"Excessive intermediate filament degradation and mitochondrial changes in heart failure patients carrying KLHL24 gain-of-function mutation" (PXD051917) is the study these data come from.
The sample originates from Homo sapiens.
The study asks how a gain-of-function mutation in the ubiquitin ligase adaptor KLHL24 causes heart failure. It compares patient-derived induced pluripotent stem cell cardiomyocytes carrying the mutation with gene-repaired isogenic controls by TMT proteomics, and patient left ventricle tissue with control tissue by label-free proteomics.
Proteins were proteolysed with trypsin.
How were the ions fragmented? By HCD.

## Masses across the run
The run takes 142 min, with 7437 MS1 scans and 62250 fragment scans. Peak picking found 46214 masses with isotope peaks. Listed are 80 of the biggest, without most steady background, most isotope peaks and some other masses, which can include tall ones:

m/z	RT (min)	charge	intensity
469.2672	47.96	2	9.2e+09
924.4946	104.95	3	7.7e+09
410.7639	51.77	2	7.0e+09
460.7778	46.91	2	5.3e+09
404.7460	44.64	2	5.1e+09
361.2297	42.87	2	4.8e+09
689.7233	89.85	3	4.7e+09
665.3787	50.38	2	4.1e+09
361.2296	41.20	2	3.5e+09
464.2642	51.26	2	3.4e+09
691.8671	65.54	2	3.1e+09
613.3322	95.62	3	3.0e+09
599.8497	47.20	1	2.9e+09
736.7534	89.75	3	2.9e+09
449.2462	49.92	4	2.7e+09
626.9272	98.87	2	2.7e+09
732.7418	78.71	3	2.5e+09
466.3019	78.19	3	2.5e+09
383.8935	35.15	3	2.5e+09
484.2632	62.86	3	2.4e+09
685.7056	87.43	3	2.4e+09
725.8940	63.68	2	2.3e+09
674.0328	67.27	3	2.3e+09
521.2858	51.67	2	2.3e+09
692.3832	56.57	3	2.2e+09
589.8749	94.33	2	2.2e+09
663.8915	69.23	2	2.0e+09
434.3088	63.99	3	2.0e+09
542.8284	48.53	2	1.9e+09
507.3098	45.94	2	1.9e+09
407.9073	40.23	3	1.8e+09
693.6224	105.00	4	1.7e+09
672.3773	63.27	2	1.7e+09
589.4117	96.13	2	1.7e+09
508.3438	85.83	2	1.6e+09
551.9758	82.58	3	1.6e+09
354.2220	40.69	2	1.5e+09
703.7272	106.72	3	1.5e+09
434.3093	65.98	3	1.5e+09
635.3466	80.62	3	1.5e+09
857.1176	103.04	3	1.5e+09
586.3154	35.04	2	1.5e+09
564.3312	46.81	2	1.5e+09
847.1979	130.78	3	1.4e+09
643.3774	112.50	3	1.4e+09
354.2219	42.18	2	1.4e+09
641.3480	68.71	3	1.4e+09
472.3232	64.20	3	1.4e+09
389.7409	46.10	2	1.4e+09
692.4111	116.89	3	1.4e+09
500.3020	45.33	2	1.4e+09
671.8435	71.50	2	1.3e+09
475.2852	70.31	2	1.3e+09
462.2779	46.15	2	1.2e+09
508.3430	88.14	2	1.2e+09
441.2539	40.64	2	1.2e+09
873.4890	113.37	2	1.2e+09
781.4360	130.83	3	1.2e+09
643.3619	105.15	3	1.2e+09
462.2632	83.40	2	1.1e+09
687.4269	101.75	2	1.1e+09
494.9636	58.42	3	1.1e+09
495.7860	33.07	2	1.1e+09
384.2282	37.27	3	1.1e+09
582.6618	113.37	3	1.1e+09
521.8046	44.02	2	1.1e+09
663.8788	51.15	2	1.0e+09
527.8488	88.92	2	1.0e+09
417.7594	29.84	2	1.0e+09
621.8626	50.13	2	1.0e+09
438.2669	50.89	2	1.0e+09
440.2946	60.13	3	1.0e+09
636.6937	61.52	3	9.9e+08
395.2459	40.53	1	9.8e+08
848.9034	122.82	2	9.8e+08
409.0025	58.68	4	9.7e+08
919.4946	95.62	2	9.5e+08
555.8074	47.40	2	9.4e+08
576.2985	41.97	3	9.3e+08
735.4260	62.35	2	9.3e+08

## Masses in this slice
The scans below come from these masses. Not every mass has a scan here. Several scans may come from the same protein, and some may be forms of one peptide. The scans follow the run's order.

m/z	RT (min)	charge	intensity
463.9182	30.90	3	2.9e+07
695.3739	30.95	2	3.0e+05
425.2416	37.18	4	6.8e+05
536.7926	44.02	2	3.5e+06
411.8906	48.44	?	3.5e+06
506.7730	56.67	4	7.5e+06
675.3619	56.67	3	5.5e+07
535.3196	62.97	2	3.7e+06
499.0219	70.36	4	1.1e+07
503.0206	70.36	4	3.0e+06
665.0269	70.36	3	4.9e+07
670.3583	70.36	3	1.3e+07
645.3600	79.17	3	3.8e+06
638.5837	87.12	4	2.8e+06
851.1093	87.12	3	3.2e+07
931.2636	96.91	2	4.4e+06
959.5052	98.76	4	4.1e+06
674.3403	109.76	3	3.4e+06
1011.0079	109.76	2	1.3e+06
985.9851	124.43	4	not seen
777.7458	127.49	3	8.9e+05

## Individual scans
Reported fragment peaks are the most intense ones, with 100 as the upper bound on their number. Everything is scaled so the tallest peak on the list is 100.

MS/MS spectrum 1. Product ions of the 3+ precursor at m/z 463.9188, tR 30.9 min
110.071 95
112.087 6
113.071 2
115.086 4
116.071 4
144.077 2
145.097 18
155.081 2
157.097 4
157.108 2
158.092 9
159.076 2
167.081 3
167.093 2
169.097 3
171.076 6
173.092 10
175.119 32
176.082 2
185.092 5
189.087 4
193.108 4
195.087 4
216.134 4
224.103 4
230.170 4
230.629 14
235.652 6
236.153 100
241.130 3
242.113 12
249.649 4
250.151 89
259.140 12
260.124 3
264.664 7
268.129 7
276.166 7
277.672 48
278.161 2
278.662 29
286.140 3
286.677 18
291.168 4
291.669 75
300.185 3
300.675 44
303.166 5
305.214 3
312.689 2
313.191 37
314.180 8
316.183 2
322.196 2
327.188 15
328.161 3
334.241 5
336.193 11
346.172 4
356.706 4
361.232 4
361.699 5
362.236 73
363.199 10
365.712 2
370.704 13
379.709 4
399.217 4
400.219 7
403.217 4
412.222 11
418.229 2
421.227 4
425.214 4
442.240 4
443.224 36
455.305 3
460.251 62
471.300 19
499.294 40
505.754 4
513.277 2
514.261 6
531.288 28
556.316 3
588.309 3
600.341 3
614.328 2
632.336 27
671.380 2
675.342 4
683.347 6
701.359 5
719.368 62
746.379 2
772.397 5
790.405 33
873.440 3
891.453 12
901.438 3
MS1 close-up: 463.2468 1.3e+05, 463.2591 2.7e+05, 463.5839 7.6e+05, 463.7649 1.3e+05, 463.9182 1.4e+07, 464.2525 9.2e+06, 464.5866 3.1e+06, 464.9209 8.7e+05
Peaks accounted for: 175.119 y1 +R; 276.166 y2 +T; 363.199 y3 +S; 460.251 y4 +P; 230.629 y4^2; 531.288 y5 +A; 632.336 y6 +T; 719.368 y7 +S; 790.405 y8 +A; 891.453 y9 +T; 362.236 b1 +(tmtpro)-G; 499.294 b2 +H; 250.151 b2^2; 600.341 b3 +T; 300.675 b3^2; 671.380 b4 +A; 336.193 b4^2; 379.709 b5^2 +S; 157.108 y1-18; 158.092 y1-17; 259.140 y2-17; 346.172 y3-17; 442.240 y4-18; 443.224 y4-17; 513.277 y5-18; 514.261 y5-17; 614.328 y6-18; 701.359 y7-18; 772.397 y8-18; 873.440 y9-18; 505.754 y10-18^2; 291.669 b3-18^2; 327.188 b4-18^2; 370.704 b5-18^2; 421.227 b6-18^2; 334.241 a1; 471.300 a2; 145.097 internal-TA-28; 155.081 internal-TA-18; 157.097 internal-PS-28; 159.076 internal-AS; 167.081 internal-PS-18; 169.097 internal-AP; 171.076 internal-ST-18; 173.092 internal-TA; 185.092 internal-PS; 189.087 internal-ST; 242.113 internal-TAS-18; 260.124 internal-TAS; 268.129 internal-PST-18; 286.140 internal-PST; 110.071 H immonium; 112.087 R-17 immonium; 305.214 whole tag
Sequences that fit: {"(tmtpro)-GHTASTAPSTR": "firm"}

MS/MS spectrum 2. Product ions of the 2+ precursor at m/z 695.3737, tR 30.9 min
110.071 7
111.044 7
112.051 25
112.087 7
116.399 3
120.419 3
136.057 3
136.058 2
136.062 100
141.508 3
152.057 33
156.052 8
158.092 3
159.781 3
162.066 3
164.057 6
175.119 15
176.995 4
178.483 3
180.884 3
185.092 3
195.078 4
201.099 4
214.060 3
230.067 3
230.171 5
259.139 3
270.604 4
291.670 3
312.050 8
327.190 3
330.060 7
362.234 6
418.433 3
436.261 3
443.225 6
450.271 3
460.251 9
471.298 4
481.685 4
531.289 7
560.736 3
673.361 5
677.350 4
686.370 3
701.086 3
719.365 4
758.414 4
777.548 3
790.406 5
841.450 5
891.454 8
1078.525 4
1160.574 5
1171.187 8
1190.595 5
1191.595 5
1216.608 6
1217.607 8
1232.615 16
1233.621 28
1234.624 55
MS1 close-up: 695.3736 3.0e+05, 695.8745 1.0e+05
Same neutral mass as scan 1, in a different charge state and at about the same time. Recurring here: that scan's b1, y1, y4, y5, y7, y8 and y9.
Peaks accounted for: 175.119 y1 +R; 460.251 y4 +PST; 531.289 y5 +A; 719.365 y7 +ST; 790.406 y8 +A; 891.454 y9 +T; 362.234 b1 +(tmtpro)-G; 758.414 b5; 158.092 y1-17; 259.139 y2-17; 443.225 y4-17; 841.450 b6-18; 471.298 a2; 686.370 precursor-18^2; 110.071 H immonium; 112.087 R-17 immonium
Sequences that fit: {"(tmtpro)-GHTASTAPSTR": "firm"}

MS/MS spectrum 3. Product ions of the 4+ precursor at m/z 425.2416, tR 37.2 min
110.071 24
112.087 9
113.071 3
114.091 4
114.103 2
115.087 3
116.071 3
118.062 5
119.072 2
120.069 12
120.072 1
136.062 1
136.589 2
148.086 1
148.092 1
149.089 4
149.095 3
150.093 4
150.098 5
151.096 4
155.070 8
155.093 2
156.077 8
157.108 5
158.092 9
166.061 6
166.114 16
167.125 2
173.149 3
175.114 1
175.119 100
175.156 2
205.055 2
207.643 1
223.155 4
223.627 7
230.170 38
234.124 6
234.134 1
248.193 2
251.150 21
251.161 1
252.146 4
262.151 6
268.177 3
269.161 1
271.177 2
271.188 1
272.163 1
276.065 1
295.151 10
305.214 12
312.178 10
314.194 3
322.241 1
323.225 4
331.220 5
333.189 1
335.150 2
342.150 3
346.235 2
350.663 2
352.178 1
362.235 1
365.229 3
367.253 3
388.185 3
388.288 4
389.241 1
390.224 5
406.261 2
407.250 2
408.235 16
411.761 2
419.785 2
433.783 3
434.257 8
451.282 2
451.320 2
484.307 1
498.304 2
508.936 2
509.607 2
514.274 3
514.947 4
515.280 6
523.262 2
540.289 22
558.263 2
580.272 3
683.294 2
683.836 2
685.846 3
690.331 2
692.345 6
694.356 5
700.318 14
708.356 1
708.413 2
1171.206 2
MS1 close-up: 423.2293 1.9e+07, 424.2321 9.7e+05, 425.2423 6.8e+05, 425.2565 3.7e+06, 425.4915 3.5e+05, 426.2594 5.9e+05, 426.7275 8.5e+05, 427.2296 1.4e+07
Peaks accounted for: 175.119 y1 +R; 331.220 y2 +R; 166.114 y2^2; 223.627 y3^2 +D; 352.178 y5^2 +QE; 434.257 b1 +(tmtpro)-E; 433.783 b2^2 +K(tmtpro); 498.304 b3^2 +E; 157.108 y1-18; 158.092 y1-17; 314.194 y2-17; 558.263 y4-17; 406.261 a1; 112.087 R-17 immonium; 305.214 whole tag
Sequences that fit: {"(tmtpro)-EK(tmtpro)EQEDRR": "firm"}

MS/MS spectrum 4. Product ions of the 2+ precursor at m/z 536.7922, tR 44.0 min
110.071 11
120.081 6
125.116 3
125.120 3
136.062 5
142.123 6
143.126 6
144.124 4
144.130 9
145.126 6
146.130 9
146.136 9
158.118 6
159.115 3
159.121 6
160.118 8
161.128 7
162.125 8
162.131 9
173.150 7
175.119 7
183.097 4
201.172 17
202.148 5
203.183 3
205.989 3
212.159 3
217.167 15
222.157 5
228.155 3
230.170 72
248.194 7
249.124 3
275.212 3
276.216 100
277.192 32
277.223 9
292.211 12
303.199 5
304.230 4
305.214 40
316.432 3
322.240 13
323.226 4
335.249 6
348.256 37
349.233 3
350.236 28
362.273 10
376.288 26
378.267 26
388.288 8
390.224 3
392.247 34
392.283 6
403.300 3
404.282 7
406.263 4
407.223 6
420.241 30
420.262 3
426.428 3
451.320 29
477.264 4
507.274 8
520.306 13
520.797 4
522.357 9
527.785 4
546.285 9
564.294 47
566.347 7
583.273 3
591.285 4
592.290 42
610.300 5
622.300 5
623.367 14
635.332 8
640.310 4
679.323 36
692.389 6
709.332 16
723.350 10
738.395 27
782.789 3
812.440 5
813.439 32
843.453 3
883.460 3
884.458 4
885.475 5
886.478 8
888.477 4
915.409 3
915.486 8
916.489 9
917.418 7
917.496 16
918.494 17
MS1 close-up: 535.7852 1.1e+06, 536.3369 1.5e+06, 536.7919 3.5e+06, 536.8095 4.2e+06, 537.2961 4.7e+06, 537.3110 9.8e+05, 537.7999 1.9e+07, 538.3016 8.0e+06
Peaks accounted for: none made
Sequences that fit: unknown

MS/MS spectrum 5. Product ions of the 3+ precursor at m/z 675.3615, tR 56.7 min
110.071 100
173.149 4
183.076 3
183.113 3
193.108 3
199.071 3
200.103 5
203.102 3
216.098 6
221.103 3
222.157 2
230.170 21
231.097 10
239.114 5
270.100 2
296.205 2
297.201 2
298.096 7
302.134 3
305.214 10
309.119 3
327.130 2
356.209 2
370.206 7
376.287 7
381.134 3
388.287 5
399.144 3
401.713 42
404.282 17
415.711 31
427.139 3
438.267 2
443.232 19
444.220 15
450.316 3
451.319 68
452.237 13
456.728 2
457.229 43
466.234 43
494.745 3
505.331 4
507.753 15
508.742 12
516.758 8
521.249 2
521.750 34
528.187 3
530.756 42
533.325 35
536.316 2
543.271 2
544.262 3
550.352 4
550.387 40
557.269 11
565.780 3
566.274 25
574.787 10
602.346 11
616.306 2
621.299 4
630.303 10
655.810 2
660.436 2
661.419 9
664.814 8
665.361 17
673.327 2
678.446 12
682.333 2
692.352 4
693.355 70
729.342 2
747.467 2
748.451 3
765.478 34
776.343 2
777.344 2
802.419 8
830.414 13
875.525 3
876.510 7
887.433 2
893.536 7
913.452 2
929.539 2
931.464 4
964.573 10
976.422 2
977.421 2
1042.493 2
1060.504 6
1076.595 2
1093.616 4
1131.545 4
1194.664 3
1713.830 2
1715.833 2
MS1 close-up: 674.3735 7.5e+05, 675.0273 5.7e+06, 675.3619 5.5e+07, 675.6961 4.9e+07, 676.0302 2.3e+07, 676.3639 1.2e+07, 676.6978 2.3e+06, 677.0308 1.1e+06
Peaks accounted for: 451.319 y1 +K(tmtpro); 550.387 y2 +V; 678.446 y3 +Q; 765.478 y4 +S; 893.536 y5 +Q; 964.573 y6 +A; 1093.616 y7 +E; 1194.664 y8 +T; 404.282 b1 +(tmtpro)-V; 533.325 b2 +E; 693.355 b3 +C(cam); 830.414 b4 +H; 415.711 b4^2; 931.464 b5 +T; 466.234 b5^2; 1060.504 b6 +E; 530.756 b6^2; 1131.545 b7 +A; 566.274 b7^2; 630.303 b8^2 +Q; 660.436 y3-18; 661.419 y3-17; 747.467 y4-18; 748.451 y4-17; 875.525 y5-18; 876.510 y5-17; 438.267 y5-18^2; 1076.595 y7-17; 913.452 b5-18; 457.229 b5-18^2; 1042.493 b6-18; 521.750 b6-18^2; 557.269 b7-18^2; 621.299 b8-18^2; 664.814 b9-18^2; 729.342 b10-17^2; 376.287 a1; 505.331 a2; 665.361 a3; 802.419 a4; 200.103 internal-AQ; 203.102 internal-TE-28; 216.098 internal-QS; 221.103 internal-HT-18; 231.097 internal-TE; 239.114 internal-HT; 270.100 internal-C(cam)H-28; 298.096 internal-C(cam)H; 302.134 internal-TEA; 381.134 internal-C(cam)HT-18; 399.144 internal-C(cam)HT; 427.139 internal-EC(cam)H; 528.187 internal-EC(cam)HT; 110.071 H immonium; 305.214 whole tag
Sequences that fit: {"(tmtpro)-VEC(cam)HTEAQSQVK(tmtpro)": "firm"}

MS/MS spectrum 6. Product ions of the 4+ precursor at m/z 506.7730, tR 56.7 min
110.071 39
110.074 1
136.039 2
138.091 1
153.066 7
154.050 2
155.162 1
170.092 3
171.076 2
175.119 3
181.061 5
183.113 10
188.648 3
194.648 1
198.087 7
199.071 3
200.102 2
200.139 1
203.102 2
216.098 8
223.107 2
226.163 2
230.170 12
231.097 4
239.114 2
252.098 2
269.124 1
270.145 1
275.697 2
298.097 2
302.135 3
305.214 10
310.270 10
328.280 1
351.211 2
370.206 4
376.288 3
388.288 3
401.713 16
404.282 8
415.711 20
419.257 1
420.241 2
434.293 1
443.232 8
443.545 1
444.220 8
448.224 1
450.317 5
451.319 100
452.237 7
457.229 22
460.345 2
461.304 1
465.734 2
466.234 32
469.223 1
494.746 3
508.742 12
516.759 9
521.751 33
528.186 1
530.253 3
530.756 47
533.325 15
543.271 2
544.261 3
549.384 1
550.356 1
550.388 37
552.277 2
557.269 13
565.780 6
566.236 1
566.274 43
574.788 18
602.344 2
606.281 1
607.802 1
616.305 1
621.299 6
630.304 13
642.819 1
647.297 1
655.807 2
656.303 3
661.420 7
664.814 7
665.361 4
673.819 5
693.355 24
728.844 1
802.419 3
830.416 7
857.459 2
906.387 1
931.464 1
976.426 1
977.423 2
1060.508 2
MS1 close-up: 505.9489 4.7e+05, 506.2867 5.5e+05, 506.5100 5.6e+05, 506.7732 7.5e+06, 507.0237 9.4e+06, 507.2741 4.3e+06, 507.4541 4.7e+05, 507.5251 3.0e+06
The same neutral mass as scan 5, in a different charge state and at about the same time. Recurring here: that scan's b5, b5^2, b6, b6^2, b7^2, b8^2, y1 and y2.
Peaks accounted for: 451.319 y1 +K(tmtpro); 226.163 y1^2; 550.388 y2 +V; 275.697 y2^2; 404.282 b1 +(tmtpro)-V; 533.325 b2 +E; 693.355 b3 +C(cam); 830.416 b4 +H; 415.711 b4^2; 931.464 b5 +T; 466.234 b5^2; 1060.508 b6 +E; 530.756 b6^2; 566.274 b7^2 +A; 630.304 b8^2 +Q; 673.819 b9^2 +S; 434.293 y1-17; 661.420 y3-17; 457.229 b5-18^2; 521.751 b6-18^2; 557.269 b7-18^2; 621.299 b8-18^2; 664.814 b9-18^2; 728.844 b10-18^2; 376.288 a1; 665.361 a3; 802.419 a4; 198.087 internal-QS-18; 200.102 internal-AQ; 203.102 internal-TE-28; 216.098 internal-QS; 231.097 internal-TE; 239.114 internal-HT; 298.097 internal-C(cam)H; 302.135 internal-TEA; 528.186 internal-EC(cam)HT; 110.071 H immonium; 305.214 whole tag
Sequences that fit: {"(tmtpro)-VEC(cam)HTEAQSQVK(tmtpro)": "firm"}

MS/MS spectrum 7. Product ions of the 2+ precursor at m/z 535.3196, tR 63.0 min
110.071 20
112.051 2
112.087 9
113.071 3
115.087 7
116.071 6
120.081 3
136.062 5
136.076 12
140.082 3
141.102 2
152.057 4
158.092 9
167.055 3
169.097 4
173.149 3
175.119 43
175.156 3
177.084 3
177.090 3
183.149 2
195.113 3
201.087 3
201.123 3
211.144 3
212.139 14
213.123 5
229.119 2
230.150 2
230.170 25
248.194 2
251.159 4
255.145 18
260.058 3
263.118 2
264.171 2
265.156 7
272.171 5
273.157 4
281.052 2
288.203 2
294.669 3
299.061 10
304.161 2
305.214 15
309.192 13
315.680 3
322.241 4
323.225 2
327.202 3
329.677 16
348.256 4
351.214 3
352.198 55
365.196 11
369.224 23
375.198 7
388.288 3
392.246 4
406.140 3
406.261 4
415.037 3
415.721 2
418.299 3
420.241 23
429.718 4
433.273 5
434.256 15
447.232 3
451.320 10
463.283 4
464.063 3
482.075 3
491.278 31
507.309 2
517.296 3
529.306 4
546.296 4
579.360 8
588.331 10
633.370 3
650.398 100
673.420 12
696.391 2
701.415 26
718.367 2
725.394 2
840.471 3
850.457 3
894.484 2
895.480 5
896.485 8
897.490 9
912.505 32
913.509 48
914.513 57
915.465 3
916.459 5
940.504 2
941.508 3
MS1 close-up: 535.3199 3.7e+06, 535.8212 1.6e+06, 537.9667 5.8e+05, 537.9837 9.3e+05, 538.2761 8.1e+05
Peaks accounted for: 175.119 y1 +R; 272.171 y2 +P; 369.224 y3 +P; 579.360 y5 +PL; 650.398 y6 +A; 420.241 b1 +(tmtpro)-D; 491.278 b2 +A; 588.331 b3 +P; 701.415 b4 +L; 158.092 y1-17; 255.145 y2-17; 351.214 y3-18; 352.198 y3-17; 633.370 y6-17; 392.246 a1; 463.283 a2; 673.420 a4; 112.087 R-17 immonium; 305.214 whole tag
Sequences that fit: {"(tmtpro)-DAPLPPR": "firm"}

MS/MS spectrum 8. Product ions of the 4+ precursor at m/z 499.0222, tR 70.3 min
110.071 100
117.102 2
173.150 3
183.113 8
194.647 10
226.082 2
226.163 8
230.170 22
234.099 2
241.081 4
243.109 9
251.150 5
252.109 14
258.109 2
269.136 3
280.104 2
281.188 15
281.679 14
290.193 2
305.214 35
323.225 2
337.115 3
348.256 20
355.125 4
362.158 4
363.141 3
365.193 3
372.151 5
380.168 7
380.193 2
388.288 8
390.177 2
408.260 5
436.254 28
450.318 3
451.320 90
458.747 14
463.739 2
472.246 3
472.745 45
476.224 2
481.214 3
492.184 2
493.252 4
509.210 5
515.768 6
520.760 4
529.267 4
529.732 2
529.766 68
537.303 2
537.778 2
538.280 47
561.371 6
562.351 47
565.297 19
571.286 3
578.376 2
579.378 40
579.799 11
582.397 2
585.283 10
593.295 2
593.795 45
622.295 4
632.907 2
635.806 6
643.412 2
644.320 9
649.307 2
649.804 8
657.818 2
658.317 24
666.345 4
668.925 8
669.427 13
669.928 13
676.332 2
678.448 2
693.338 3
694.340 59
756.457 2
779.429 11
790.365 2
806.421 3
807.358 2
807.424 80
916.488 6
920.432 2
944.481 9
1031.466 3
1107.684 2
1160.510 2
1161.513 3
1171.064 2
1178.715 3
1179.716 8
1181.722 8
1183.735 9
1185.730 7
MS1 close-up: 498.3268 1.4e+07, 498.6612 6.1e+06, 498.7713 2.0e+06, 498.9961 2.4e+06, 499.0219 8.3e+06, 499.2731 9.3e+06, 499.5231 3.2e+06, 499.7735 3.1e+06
Peaks accounted for: 451.320 y1 +K(tmtpro); 226.163 y1^2; 579.378 y2 +Q; 290.193 y2^2; 678.448 y3 +V; 436.254 b1 +(tmtpro)-M; 565.297 b2 +E; 694.340 b3 +E; 807.424 b4 +L; 944.481 b5 +H; 472.745 b5^2; 529.766 b6^2 +N; 593.795 b7^2 +Q; 658.317 b8^2 +E; 561.371 y2-18; 562.351 y2-17; 281.679 y2-17^2; 676.332 b3-18; 463.739 b5-18^2; 520.760 b6-18^2; 585.283 b7-17^2; 649.307 b8-18^2; 649.804 b8-17^2; 408.260 a1; 537.303 a2; 666.345 a3; 779.429 a4; 916.488 a5; 243.109 internal-NQ; 251.150 internal-LH; 252.109 internal-HN; 258.109 internal-QE; 365.193 internal-LHN; 372.151 internal-NQE; 380.168 internal-HNQ; 380.193 internal-ELH; 493.252 internal-LHNQ; 509.210 internal-HNQE; 110.071 H immonium; 305.214 whole tag
Sequences that fit: {"(tmtpro)-MEELHNQEVQK(tmtpro)": "firm"}

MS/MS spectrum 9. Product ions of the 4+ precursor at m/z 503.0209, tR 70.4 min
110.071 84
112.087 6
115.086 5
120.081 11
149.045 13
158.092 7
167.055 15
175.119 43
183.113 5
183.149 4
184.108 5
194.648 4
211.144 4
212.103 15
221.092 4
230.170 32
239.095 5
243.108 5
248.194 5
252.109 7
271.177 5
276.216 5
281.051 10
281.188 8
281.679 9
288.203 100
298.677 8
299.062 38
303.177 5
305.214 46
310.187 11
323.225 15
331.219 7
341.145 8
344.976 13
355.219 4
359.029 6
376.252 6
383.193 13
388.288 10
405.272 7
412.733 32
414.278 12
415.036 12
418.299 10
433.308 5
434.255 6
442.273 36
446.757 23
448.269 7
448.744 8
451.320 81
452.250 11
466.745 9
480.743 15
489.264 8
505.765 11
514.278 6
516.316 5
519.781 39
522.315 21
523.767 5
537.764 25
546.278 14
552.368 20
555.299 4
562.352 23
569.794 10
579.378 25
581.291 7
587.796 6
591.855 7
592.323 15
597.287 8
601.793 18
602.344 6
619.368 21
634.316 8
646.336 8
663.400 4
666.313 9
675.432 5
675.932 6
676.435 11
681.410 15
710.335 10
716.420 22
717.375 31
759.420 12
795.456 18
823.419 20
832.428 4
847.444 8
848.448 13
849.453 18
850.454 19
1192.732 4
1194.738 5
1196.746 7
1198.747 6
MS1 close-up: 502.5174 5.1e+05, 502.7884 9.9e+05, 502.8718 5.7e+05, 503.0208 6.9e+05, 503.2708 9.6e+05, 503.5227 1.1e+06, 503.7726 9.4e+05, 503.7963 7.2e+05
Against scan 8, this peptide measures about 15.99 Da heavier. The peaks in common include scan 8's y1 and y2. Moved by the same mass, divided by the ion's charge: that scan's b1 to 452.250, b2 to 581.291, b3 to 710.335, b4 to 823.419, b5^2 to 480.743.
Peaks accounted for: 451.320 y1 +K(tmtpro); 579.378 y2 +Q; 452.250 b1 +(tmtpro)-M(ox); 581.291 b2 +E; 710.335 b3 +E; 823.419 b4 +L; 480.743 b5^2 +H; 537.764 b6^2 +N; 601.793 b7^2 +Q; 666.313 b8^2 +E; 433.308 y1-18; 562.352 y2-17; 281.679 y2-17^2; 646.336 b3-64; 759.420 b4-64; 110.071 H immonium; 305.214 whole tag
Sequences that fit: {"(tmtpro)-M(ox)EELHNQEVQK(tmtpro)": "firm"}

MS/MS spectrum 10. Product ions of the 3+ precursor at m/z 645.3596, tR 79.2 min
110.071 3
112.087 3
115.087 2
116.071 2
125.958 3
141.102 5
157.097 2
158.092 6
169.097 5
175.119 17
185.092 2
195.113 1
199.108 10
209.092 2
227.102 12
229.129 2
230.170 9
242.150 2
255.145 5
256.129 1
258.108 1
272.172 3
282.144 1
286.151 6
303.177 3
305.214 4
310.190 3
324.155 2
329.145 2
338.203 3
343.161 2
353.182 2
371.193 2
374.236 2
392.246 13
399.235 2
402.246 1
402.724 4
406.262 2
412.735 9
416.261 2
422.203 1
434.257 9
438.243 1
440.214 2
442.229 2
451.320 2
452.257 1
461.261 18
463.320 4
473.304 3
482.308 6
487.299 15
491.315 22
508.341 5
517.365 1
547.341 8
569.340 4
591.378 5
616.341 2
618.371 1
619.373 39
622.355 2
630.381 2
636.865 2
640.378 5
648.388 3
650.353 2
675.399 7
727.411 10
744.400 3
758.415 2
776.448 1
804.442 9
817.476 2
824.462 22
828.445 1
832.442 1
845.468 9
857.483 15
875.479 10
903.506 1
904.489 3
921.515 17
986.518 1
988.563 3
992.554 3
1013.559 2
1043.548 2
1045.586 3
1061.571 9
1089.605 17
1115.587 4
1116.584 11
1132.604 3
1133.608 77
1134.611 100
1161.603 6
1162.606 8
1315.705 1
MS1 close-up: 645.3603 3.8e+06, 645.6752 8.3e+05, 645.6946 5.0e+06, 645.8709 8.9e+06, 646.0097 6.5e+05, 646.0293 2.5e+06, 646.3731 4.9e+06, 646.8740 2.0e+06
Peaks accounted for: 175.119 y1 +R; 272.172 y2 +P; 482.308 y4 +PL; 569.340 y5 +S; 640.378 y6 +A; 727.411 y7 +S; 824.462 y8 +P; 412.735 y8^2; 921.515 y9 +P; 461.261 y9^2; 992.554 y10 +A; 1089.605 y11 +P; 1315.705 y13 +PE; 392.246 b1 +(tmtpro)-S; 491.315 b2 +V; 619.373 b3 +Q; 845.468 b5 +PE; 1013.559 b7 +PA; 158.092 y1-17; 255.145 y2-17; 903.506 y9-18; 904.489 y9-17; 452.257 y9-18^2; 473.304 b2-18; 828.445 b5-17; 463.320 a2; 591.378 a3; 817.476 a5; 256.129 internal-PSA; 282.144 internal-PPS; 324.155 internal-PEP; 343.161 internal-PSAS; 353.182 internal-APPS; 440.214 internal-PPSAS; 112.087 R-17 immonium; 305.214 whole tag
Sequences that fit: {"(tmtpro)-SVQPEPAPPSASPLPR": "firm"}

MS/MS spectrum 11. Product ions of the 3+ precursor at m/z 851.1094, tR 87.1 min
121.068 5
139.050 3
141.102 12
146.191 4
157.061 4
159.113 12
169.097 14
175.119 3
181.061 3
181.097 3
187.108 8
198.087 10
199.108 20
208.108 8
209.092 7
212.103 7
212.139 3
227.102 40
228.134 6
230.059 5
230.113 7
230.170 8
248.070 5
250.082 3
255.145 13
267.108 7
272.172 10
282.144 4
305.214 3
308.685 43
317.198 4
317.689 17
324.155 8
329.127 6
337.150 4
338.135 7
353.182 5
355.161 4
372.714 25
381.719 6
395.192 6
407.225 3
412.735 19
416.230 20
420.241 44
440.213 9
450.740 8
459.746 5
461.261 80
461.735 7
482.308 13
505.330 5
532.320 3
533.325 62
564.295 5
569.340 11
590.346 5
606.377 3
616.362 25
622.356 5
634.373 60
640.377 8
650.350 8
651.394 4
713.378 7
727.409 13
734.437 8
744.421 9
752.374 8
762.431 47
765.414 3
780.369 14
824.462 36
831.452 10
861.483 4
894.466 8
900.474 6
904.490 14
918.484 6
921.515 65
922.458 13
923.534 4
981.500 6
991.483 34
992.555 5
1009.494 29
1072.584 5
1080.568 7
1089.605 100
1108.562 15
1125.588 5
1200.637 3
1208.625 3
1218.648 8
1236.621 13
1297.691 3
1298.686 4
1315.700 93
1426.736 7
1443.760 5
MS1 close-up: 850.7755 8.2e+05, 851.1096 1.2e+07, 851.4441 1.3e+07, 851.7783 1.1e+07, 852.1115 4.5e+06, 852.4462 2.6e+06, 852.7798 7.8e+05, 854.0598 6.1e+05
Against scan 10, the neutral mass is about 617.25 Da heavier. Recurring here: scan 10's y7, y8, y8^2, y9, y9^2, y10, y11 and y13. Shifted by that mass: that scan's b1 to 1009.494 (b6 here), b2 to 1108.562 (b7 here), b3 to 1236.621 (b8 here).
Peaks accounted for: 175.119 y1 +R; 272.172 y2 +P; 482.308 y4 +PL; 569.340 y5 +S; 640.377 y6 +A; 727.409 y7 +S; 824.462 y8 +P; 412.735 y8^2; 921.515 y9 +P; 461.261 y9^2; 992.555 y10 +A; 1089.605 y11 +P; 1218.648 y12 +E; 1315.700 y13 +P; 1443.760 y14 +Q; 420.241 b1 +(tmtpro)-D; 533.325 b2 +I; 634.373 b3 +T; 762.431 b4 +Q; 922.458 b5 +C(cam); 1009.494 b6 +S; 1108.562 b7 +V; 1236.621 b8 +Q; 255.145 y2-17; 904.490 y9-17; 1072.584 y11-17; 1200.637 y12-18; 1297.691 y13-18; 1426.736 y14-17; 713.378 y14-18^2; 616.362 b3-18; 744.421 b4-18; 991.483 b6-18; 505.330 a2; 606.377 a3; 734.437 a4; 894.466 a5; 981.500 a6; 1080.568 a7; 1208.625 a8; 141.102 internal-PA-28; 159.113 internal-SV-28; 169.097 internal-PA; 187.108 internal-SV; 199.108 internal-PE-28; 209.092 internal-PE-18; 212.103 internal-TQ-18; 227.102 internal-PE; 228.134 internal-VQ; 230.059 internal-C(cam)S-18; 230.113 internal-TQ; 248.070 internal-C(cam)S; 282.144 internal-PPS; 324.155 internal-PEP; 337.150 internal-QPE-18; 353.182 internal-APPS; 355.161 internal-QPE; 395.192 internal-PEPA; 440.213 internal-PPSAS; 305.214 whole tag; 1298.686 y13-18 M+1
Sequences that fit: {"(tmtpro)-DITQC(cam)SVQPEPAPPSASPLPR": "firm"}

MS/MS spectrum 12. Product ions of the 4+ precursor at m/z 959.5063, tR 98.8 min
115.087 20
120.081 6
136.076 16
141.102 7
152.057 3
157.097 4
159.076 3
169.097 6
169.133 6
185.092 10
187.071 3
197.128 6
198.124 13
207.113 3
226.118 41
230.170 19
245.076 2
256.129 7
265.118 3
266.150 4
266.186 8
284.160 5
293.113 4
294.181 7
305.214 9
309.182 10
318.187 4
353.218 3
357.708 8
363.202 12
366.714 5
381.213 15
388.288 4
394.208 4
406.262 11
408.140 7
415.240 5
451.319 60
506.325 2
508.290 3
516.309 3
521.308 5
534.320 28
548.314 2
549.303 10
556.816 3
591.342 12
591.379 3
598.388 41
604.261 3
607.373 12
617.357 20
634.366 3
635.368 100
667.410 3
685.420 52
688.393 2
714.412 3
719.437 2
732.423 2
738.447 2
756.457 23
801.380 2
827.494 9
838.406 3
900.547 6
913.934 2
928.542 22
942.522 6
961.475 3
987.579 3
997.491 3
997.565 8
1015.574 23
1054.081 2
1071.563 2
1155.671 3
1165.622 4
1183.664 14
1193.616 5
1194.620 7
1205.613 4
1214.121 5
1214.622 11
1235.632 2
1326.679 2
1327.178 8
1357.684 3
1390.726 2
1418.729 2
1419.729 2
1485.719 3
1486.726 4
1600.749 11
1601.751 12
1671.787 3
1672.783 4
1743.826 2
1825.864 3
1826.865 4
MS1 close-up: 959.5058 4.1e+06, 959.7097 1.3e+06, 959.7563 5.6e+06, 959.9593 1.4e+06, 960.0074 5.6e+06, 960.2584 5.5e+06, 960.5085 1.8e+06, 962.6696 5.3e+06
Peaks accounted for: 451.319 y1 +K(tmtpro); 598.388 y2 +F; 685.420 y3 +S; 756.457 y4 +A; 827.494 y5 +A; 942.522 y6 +D; 1071.563 y7 +E; 1214.121 y19^2; 1326.679 y21^2 +PQ; 406.262 b1 +(tmtpro)-T; 534.320 b2 +Q; 635.368 b3 +T; 732.423 b4 +P; 928.542 b6 +PV; 1015.574 b7 +S; 1183.664 b9 +PA; 667.410 y3-18; 738.447 y4-18; 1205.613 y19-17^2; 516.309 b2-18; 617.357 b3-18; 714.412 b4-18; 997.565 b7-18; 1194.620 b20-17^2; 506.325 a2; 607.373 a3; 900.547 a6; 987.579 a7; 1155.671 a9; 141.102 internal-PA-28; 157.097 internal-SP-28; 159.076 internal-AS; 169.097 internal-PA; 169.133 internal-PV-28; 185.092 internal-SP; 187.071 internal-DA; 197.128 internal-PV; 198.124 internal-PQ-28; 226.118 internal-PQ; 245.076 internal-ED; 256.129 internal-SPA; 265.118 internal-YE-28; 266.150 internal-PAP; 284.160 internal-PVS; 293.113 internal-YE; 294.181 internal-PPV; 381.213 internal-PPVS; 394.208 internal-PAPQ; 408.140 internal-YED; 549.303 internal-PPVSPA; 604.261 internal-PVYED; 120.081 F immonium; 136.076 Y immonium; 305.214 whole tag; 1214.622 y19^2 M+1
Sequences that fit: {"(tmtpro)-TQTPPVSPAPQPTEERLPSSPVYEDAASFK(tmtpro)": "firm"}

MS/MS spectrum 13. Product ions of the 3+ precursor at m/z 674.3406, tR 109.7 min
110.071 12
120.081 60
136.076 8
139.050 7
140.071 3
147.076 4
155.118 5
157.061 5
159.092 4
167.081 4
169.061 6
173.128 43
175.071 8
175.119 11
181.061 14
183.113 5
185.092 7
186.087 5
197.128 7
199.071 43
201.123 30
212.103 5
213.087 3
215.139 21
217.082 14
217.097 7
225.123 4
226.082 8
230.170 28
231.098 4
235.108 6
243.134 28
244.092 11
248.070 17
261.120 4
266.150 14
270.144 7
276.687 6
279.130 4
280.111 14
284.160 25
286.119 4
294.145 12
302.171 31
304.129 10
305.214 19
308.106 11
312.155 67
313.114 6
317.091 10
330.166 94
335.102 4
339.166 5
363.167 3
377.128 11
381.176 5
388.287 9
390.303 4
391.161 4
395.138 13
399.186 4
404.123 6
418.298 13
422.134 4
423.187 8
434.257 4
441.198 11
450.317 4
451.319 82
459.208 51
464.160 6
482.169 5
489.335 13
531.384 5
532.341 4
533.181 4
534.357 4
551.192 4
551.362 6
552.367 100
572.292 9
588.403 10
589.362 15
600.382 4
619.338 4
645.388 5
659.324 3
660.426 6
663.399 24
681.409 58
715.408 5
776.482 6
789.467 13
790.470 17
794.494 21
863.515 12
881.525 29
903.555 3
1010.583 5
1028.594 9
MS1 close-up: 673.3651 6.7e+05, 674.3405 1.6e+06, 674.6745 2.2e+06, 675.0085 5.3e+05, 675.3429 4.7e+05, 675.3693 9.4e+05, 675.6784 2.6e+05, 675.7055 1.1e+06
Peaks accounted for: 451.319 y1 +K(tmtpro); 552.367 y2 +T; 276.687 y2^2; 681.409 y3 +E; 794.494 y4 +L; 881.525 y5 +S; 1028.594 y6 +F; 217.082 b2 +(ac)-SS; 330.166 b3 +L; 459.208 b4 +E; 572.292 b5 +I; 659.324 b6 +S; 534.357 y2-18; 663.399 y3-18; 776.482 y4-18; 863.515 y5-18; 1010.583 y6-18; 199.071 b2-18; 312.155 b3-18; 441.198 b4-18; 302.171 a3; 147.076 internal-SS-28; 157.061 internal-SS-18; 173.128 internal-SL-28; 175.071 internal-SS; 183.113 internal-SL-18; 201.123 internal-SL; 213.087 internal-ET-18; 215.139 internal-LE-28; 217.097 internal-FS-18; 225.123 internal-LE-18; 231.098 internal-ET; 235.108 internal-FS; 243.134 internal-LE; 248.070 internal-SC(cam); 280.111 internal-C(cam)F-28; 308.106 internal-C(cam)F; 317.091 internal-SSC(cam)-18; 335.102 internal-SSC(cam); 377.128 internal-SC(cam)F-18; 395.138 internal-SC(cam)F; 422.134 internal-SSSC(cam); 482.169 internal-SSC(cam)F; 120.081 F immonium; 305.214 whole tag
Sequences that fit: {"(ac)-SSLEISSSC(cam)FSLETK(tmtpro)": "firm"}

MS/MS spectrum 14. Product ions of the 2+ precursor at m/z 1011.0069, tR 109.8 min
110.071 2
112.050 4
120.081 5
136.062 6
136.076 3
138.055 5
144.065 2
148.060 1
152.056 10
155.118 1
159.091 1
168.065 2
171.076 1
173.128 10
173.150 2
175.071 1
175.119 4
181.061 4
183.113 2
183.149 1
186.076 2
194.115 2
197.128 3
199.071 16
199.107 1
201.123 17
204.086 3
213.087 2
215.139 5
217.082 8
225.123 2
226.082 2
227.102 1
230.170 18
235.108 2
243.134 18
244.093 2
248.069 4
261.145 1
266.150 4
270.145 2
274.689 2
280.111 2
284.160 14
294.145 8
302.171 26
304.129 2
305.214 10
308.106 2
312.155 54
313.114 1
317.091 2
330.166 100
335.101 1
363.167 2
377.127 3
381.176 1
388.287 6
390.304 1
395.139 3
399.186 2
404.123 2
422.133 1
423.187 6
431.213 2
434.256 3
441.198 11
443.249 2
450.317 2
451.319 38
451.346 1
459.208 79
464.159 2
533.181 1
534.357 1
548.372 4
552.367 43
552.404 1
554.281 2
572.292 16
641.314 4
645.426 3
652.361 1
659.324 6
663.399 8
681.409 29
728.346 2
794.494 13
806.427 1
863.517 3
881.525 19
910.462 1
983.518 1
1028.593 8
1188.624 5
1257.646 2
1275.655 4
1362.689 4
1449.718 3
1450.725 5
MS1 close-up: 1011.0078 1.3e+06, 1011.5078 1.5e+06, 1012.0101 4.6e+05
Same neutral mass as scan 13, in a different charge state and at about the same time. Recurring here: scan 13's b5, b6, y1, y2, y3, y4, y5 and y6.
Peaks accounted for: 451.319 y1 +K(tmtpro); 552.367 y2 +T; 681.409 y3 +E; 794.494 y4 +L; 881.525 y5 +S; 1028.593 y6 +F; 1188.624 y7 +C(cam); 1275.655 y8 +S; 1362.689 y9 +S; 1449.718 y10 +S; 217.082 b2 +(ac)-SS; 330.166 b3 +L; 459.208 b4 +E; 572.292 b5 +I; 659.324 b6 +S; 534.357 y2-18; 663.399 y3-18; 863.517 y5-18; 1257.646 y8-18; 199.071 b2-18; 312.155 b3-18; 441.198 b4-18; 554.281 b5-18; 641.314 b6-18; 728.346 b7-18; 302.171 a3; 431.213 a4; 173.128 internal-SL-28; 175.071 internal-SS; 183.113 internal-SL-18; 201.123 internal-SL; 215.139 internal-LE-28; 225.123 internal-LE-18; 235.108 internal-FS; 243.134 internal-LE; 248.069 internal-SC(cam); 280.111 internal-C(cam)F-28; 308.106 internal-C(cam)F; 317.091 internal-SSC(cam)-18; 335.101 internal-SSC(cam); 377.127 internal-SC(cam)F-18; 395.139 internal-SC(cam)F; 422.133 internal-SSSC(cam); 443.249 internal-SLEI; 120.081 F immonium; 305.214 whole tag; 1450.725 y10 M+1
Sequences that fit: {"(ac)-SSLEISSSC(cam)FSLETK(tmtpro)": "firm"}

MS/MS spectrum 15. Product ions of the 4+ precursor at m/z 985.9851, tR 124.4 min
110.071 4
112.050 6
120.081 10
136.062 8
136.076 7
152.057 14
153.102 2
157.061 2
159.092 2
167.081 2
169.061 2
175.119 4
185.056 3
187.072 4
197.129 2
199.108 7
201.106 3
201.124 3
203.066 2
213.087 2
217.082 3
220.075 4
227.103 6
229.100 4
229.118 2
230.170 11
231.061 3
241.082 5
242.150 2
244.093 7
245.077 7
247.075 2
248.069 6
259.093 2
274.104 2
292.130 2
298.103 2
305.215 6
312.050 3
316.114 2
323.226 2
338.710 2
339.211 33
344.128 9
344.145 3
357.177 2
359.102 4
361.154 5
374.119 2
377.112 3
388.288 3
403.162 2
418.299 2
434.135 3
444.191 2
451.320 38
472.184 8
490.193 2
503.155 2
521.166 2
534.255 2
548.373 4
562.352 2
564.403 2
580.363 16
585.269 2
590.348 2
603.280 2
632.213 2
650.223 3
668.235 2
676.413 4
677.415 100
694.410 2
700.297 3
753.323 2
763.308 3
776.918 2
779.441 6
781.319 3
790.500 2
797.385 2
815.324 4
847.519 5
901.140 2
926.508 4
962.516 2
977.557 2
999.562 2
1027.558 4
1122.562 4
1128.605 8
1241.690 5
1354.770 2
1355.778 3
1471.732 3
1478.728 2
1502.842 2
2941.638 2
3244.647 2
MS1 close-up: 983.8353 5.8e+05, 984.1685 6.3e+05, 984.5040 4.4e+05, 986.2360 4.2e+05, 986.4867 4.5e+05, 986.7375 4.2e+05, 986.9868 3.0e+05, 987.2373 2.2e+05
Peaks accounted for: 451.320 y1 +K(tmtpro); 580.363 y2 +E; 677.415 y3 +P; 339.211 y3^2; 790.500 y4 +L; 847.519 y5 +G; 248.069 b2 +C(cam)S; 377.112 b3 +E; 434.135 b4 +G; 521.166 b5 +S; 668.235 b6 +F; 781.319 b7 +L; 797.385 b14^2; 562.352 y2-18; 359.102 b3-18; 503.155 b5-18; 650.223 b6-18; 763.308 b7-18; 220.075 a2; 753.323 a7; 169.061 internal-EG-18; 187.072 internal-EG; 197.129 internal-PV; 199.108 internal-EP-28; 201.106 internal-PM-28; 201.124 internal-VT; 203.066 internal-DD-28; 217.082 internal-SE; 227.103 internal-EP; 229.100 internal-PM; 229.118 internal-VE; 231.061 internal-DD; 241.082 internal-EE-18; 242.150 internal-QL; 244.093 internal-DQ; 245.077 internal-DE; 247.075 internal-MD; 259.093 internal-EE; 274.104 internal-SEG; 292.130 internal-GSF; 298.103 internal-EEG-18; 316.114 internal-EEG; 344.128 internal-PMD; 344.145 internal-LDD; 357.177 internal-DQL; 374.119 internal-DEE; 472.184 internal-PMDQ; 585.269 internal-PMDQL; 700.297 internal-PMDQLD; 120.081 F immonium; 305.215 whole tag
Sequences that fit: {"C(cam)SEGSFLLTTFPRPVTVEPMDQLDDEEGLPEK(tmtpro)": "good"}

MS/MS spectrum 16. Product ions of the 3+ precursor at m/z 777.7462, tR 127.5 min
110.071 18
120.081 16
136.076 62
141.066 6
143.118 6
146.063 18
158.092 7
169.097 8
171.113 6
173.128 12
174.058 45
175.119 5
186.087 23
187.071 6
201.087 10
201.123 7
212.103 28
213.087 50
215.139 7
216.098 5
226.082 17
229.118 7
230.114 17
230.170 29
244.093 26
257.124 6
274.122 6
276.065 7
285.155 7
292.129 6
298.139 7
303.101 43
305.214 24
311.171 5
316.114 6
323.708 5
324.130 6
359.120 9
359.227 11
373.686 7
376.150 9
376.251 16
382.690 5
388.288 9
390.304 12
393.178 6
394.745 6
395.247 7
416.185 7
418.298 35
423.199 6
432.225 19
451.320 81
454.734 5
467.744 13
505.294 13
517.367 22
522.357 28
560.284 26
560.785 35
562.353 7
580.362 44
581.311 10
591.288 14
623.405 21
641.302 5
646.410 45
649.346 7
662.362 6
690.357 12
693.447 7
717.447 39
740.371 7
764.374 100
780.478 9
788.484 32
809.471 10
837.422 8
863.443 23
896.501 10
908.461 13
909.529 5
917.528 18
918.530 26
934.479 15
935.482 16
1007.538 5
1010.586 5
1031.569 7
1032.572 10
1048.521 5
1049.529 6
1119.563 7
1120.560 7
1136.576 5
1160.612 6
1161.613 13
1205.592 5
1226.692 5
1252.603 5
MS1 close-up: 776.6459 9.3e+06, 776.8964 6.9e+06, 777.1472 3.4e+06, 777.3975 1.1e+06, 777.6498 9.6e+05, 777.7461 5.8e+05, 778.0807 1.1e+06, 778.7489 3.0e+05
Peaks accounted for: 451.320 y1 +K(tmtpro); 580.362 y2 +E; 693.447 y3 +I; 780.478 y4 +S; 909.529 y5 +E; 1226.692 y8 +FAV; 174.058 b1 +(ac)-M; 303.101 b2 +E; 416.185 b3 +L; 740.371 b7; 1252.603 b11; 562.353 y2-18; 146.063 a1; 324.130 internal-GEH; 423.199 internal-VGEH; 591.288 internal-PAVGEH; 110.071 H immonium; 120.081 F immonium; 305.214 whole tag
Sequences that fit: {"(ac)-MELPAVGEHVFAVESIEK(tmtpro)": "firm"}
Likely interfering peptide: (tmtpro)-AEGSDVANAVLDGADC(cam)IMLSGETAK(tmtpro), 4+, precursor 776.40. Ions: 505.294 b2; 522.357 y2; 623.405 y3; 649.346 b4; 764.374 b5; 809.471 y5; 863.443 b6; 896.501 y6; 934.479 b7; 1048.521 b8; 1119.563 b9

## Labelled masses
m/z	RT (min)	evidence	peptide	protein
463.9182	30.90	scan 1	(tmtpro)-GHTASTAPSTR	XIRP1
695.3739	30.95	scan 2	(tmtpro)-GHTASTAPSTR	XIRP1
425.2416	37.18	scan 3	(tmtpro)-EK(tmtpro)EQEDRR	CTTN
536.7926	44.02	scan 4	unassigned	-
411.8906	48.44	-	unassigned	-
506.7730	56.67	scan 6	(tmtpro)-VEC(cam)HTEAQSQVK(tmtpro)	XIRP1
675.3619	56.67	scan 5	(tmtpro)-VEC(cam)HTEAQSQVK(tmtpro)	XIRP1
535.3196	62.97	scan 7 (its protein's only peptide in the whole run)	(tmtpro)-DAPLPPR	YIF1A (rests on one peptide)
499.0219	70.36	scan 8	(tmtpro)-MEELHNQEVQK(tmtpro)	NONO
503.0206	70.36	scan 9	(tmtpro)-M(ox)EELHNQEVQK(tmtpro)	NONO
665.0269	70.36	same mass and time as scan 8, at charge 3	(tmtpro)-MEELHNQEVQK(tmtpro)	NONO
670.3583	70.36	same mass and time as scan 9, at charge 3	(tmtpro)-M(ox)EELHNQEVQK(tmtpro)	NONO
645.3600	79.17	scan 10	(tmtpro)-SVQPEPAPPSASPLPR	XIRP1
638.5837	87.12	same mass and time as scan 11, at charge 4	(tmtpro)-DITQC(cam)SVQPEPAPPSASPLPR	XIRP1
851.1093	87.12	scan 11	(tmtpro)-DITQC(cam)SVQPEPAPPSASPLPR	XIRP1
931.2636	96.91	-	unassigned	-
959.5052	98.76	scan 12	(tmtpro)-TQTPPVSPAPQPTEERLPSSPVYEDAASFK(tmtpro)	CTTN
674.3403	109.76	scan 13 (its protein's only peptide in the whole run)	(ac)-SSLEISSSC(cam)FSLETK(tmtpro)	MOCS2 (rests on one peptide)
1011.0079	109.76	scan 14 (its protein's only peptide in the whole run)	(ac)-SSLEISSSC(cam)FSLETK(tmtpro)	MOCS2 (rests on one peptide)
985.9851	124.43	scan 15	C(cam)SEGSFLLTTFPRPVTVEPMDQLDDEEGLPEK(tmtpro)	NONO
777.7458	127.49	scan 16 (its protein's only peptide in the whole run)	(ac)-MELPAVGEHVFAVESIEK(tmtpro)	CBX4 (rests on one peptide)

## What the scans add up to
- Scans 1, 2, 5, 6, 10 and 11: 4 peptides of Xin actin-binding repeat-containing protein 1 (XIRP1, Q702N8). These scans cover residues 1615-1626, 1635-1645 and 1723-1743 of its 1843 residues.
- Scans 3 and 12: 2 peptides of Src substrate cortactin (CTTN, Q14247). These scans cover residues 360-367 and 399-428 of its 550 residues.
- Scans 8, 9 and 15: 2 peptides of Non-POU domain-containing octamer-binding protein (NONO, Q15233). These scans cover residues 208-239 and 326-336 of its 471 residues.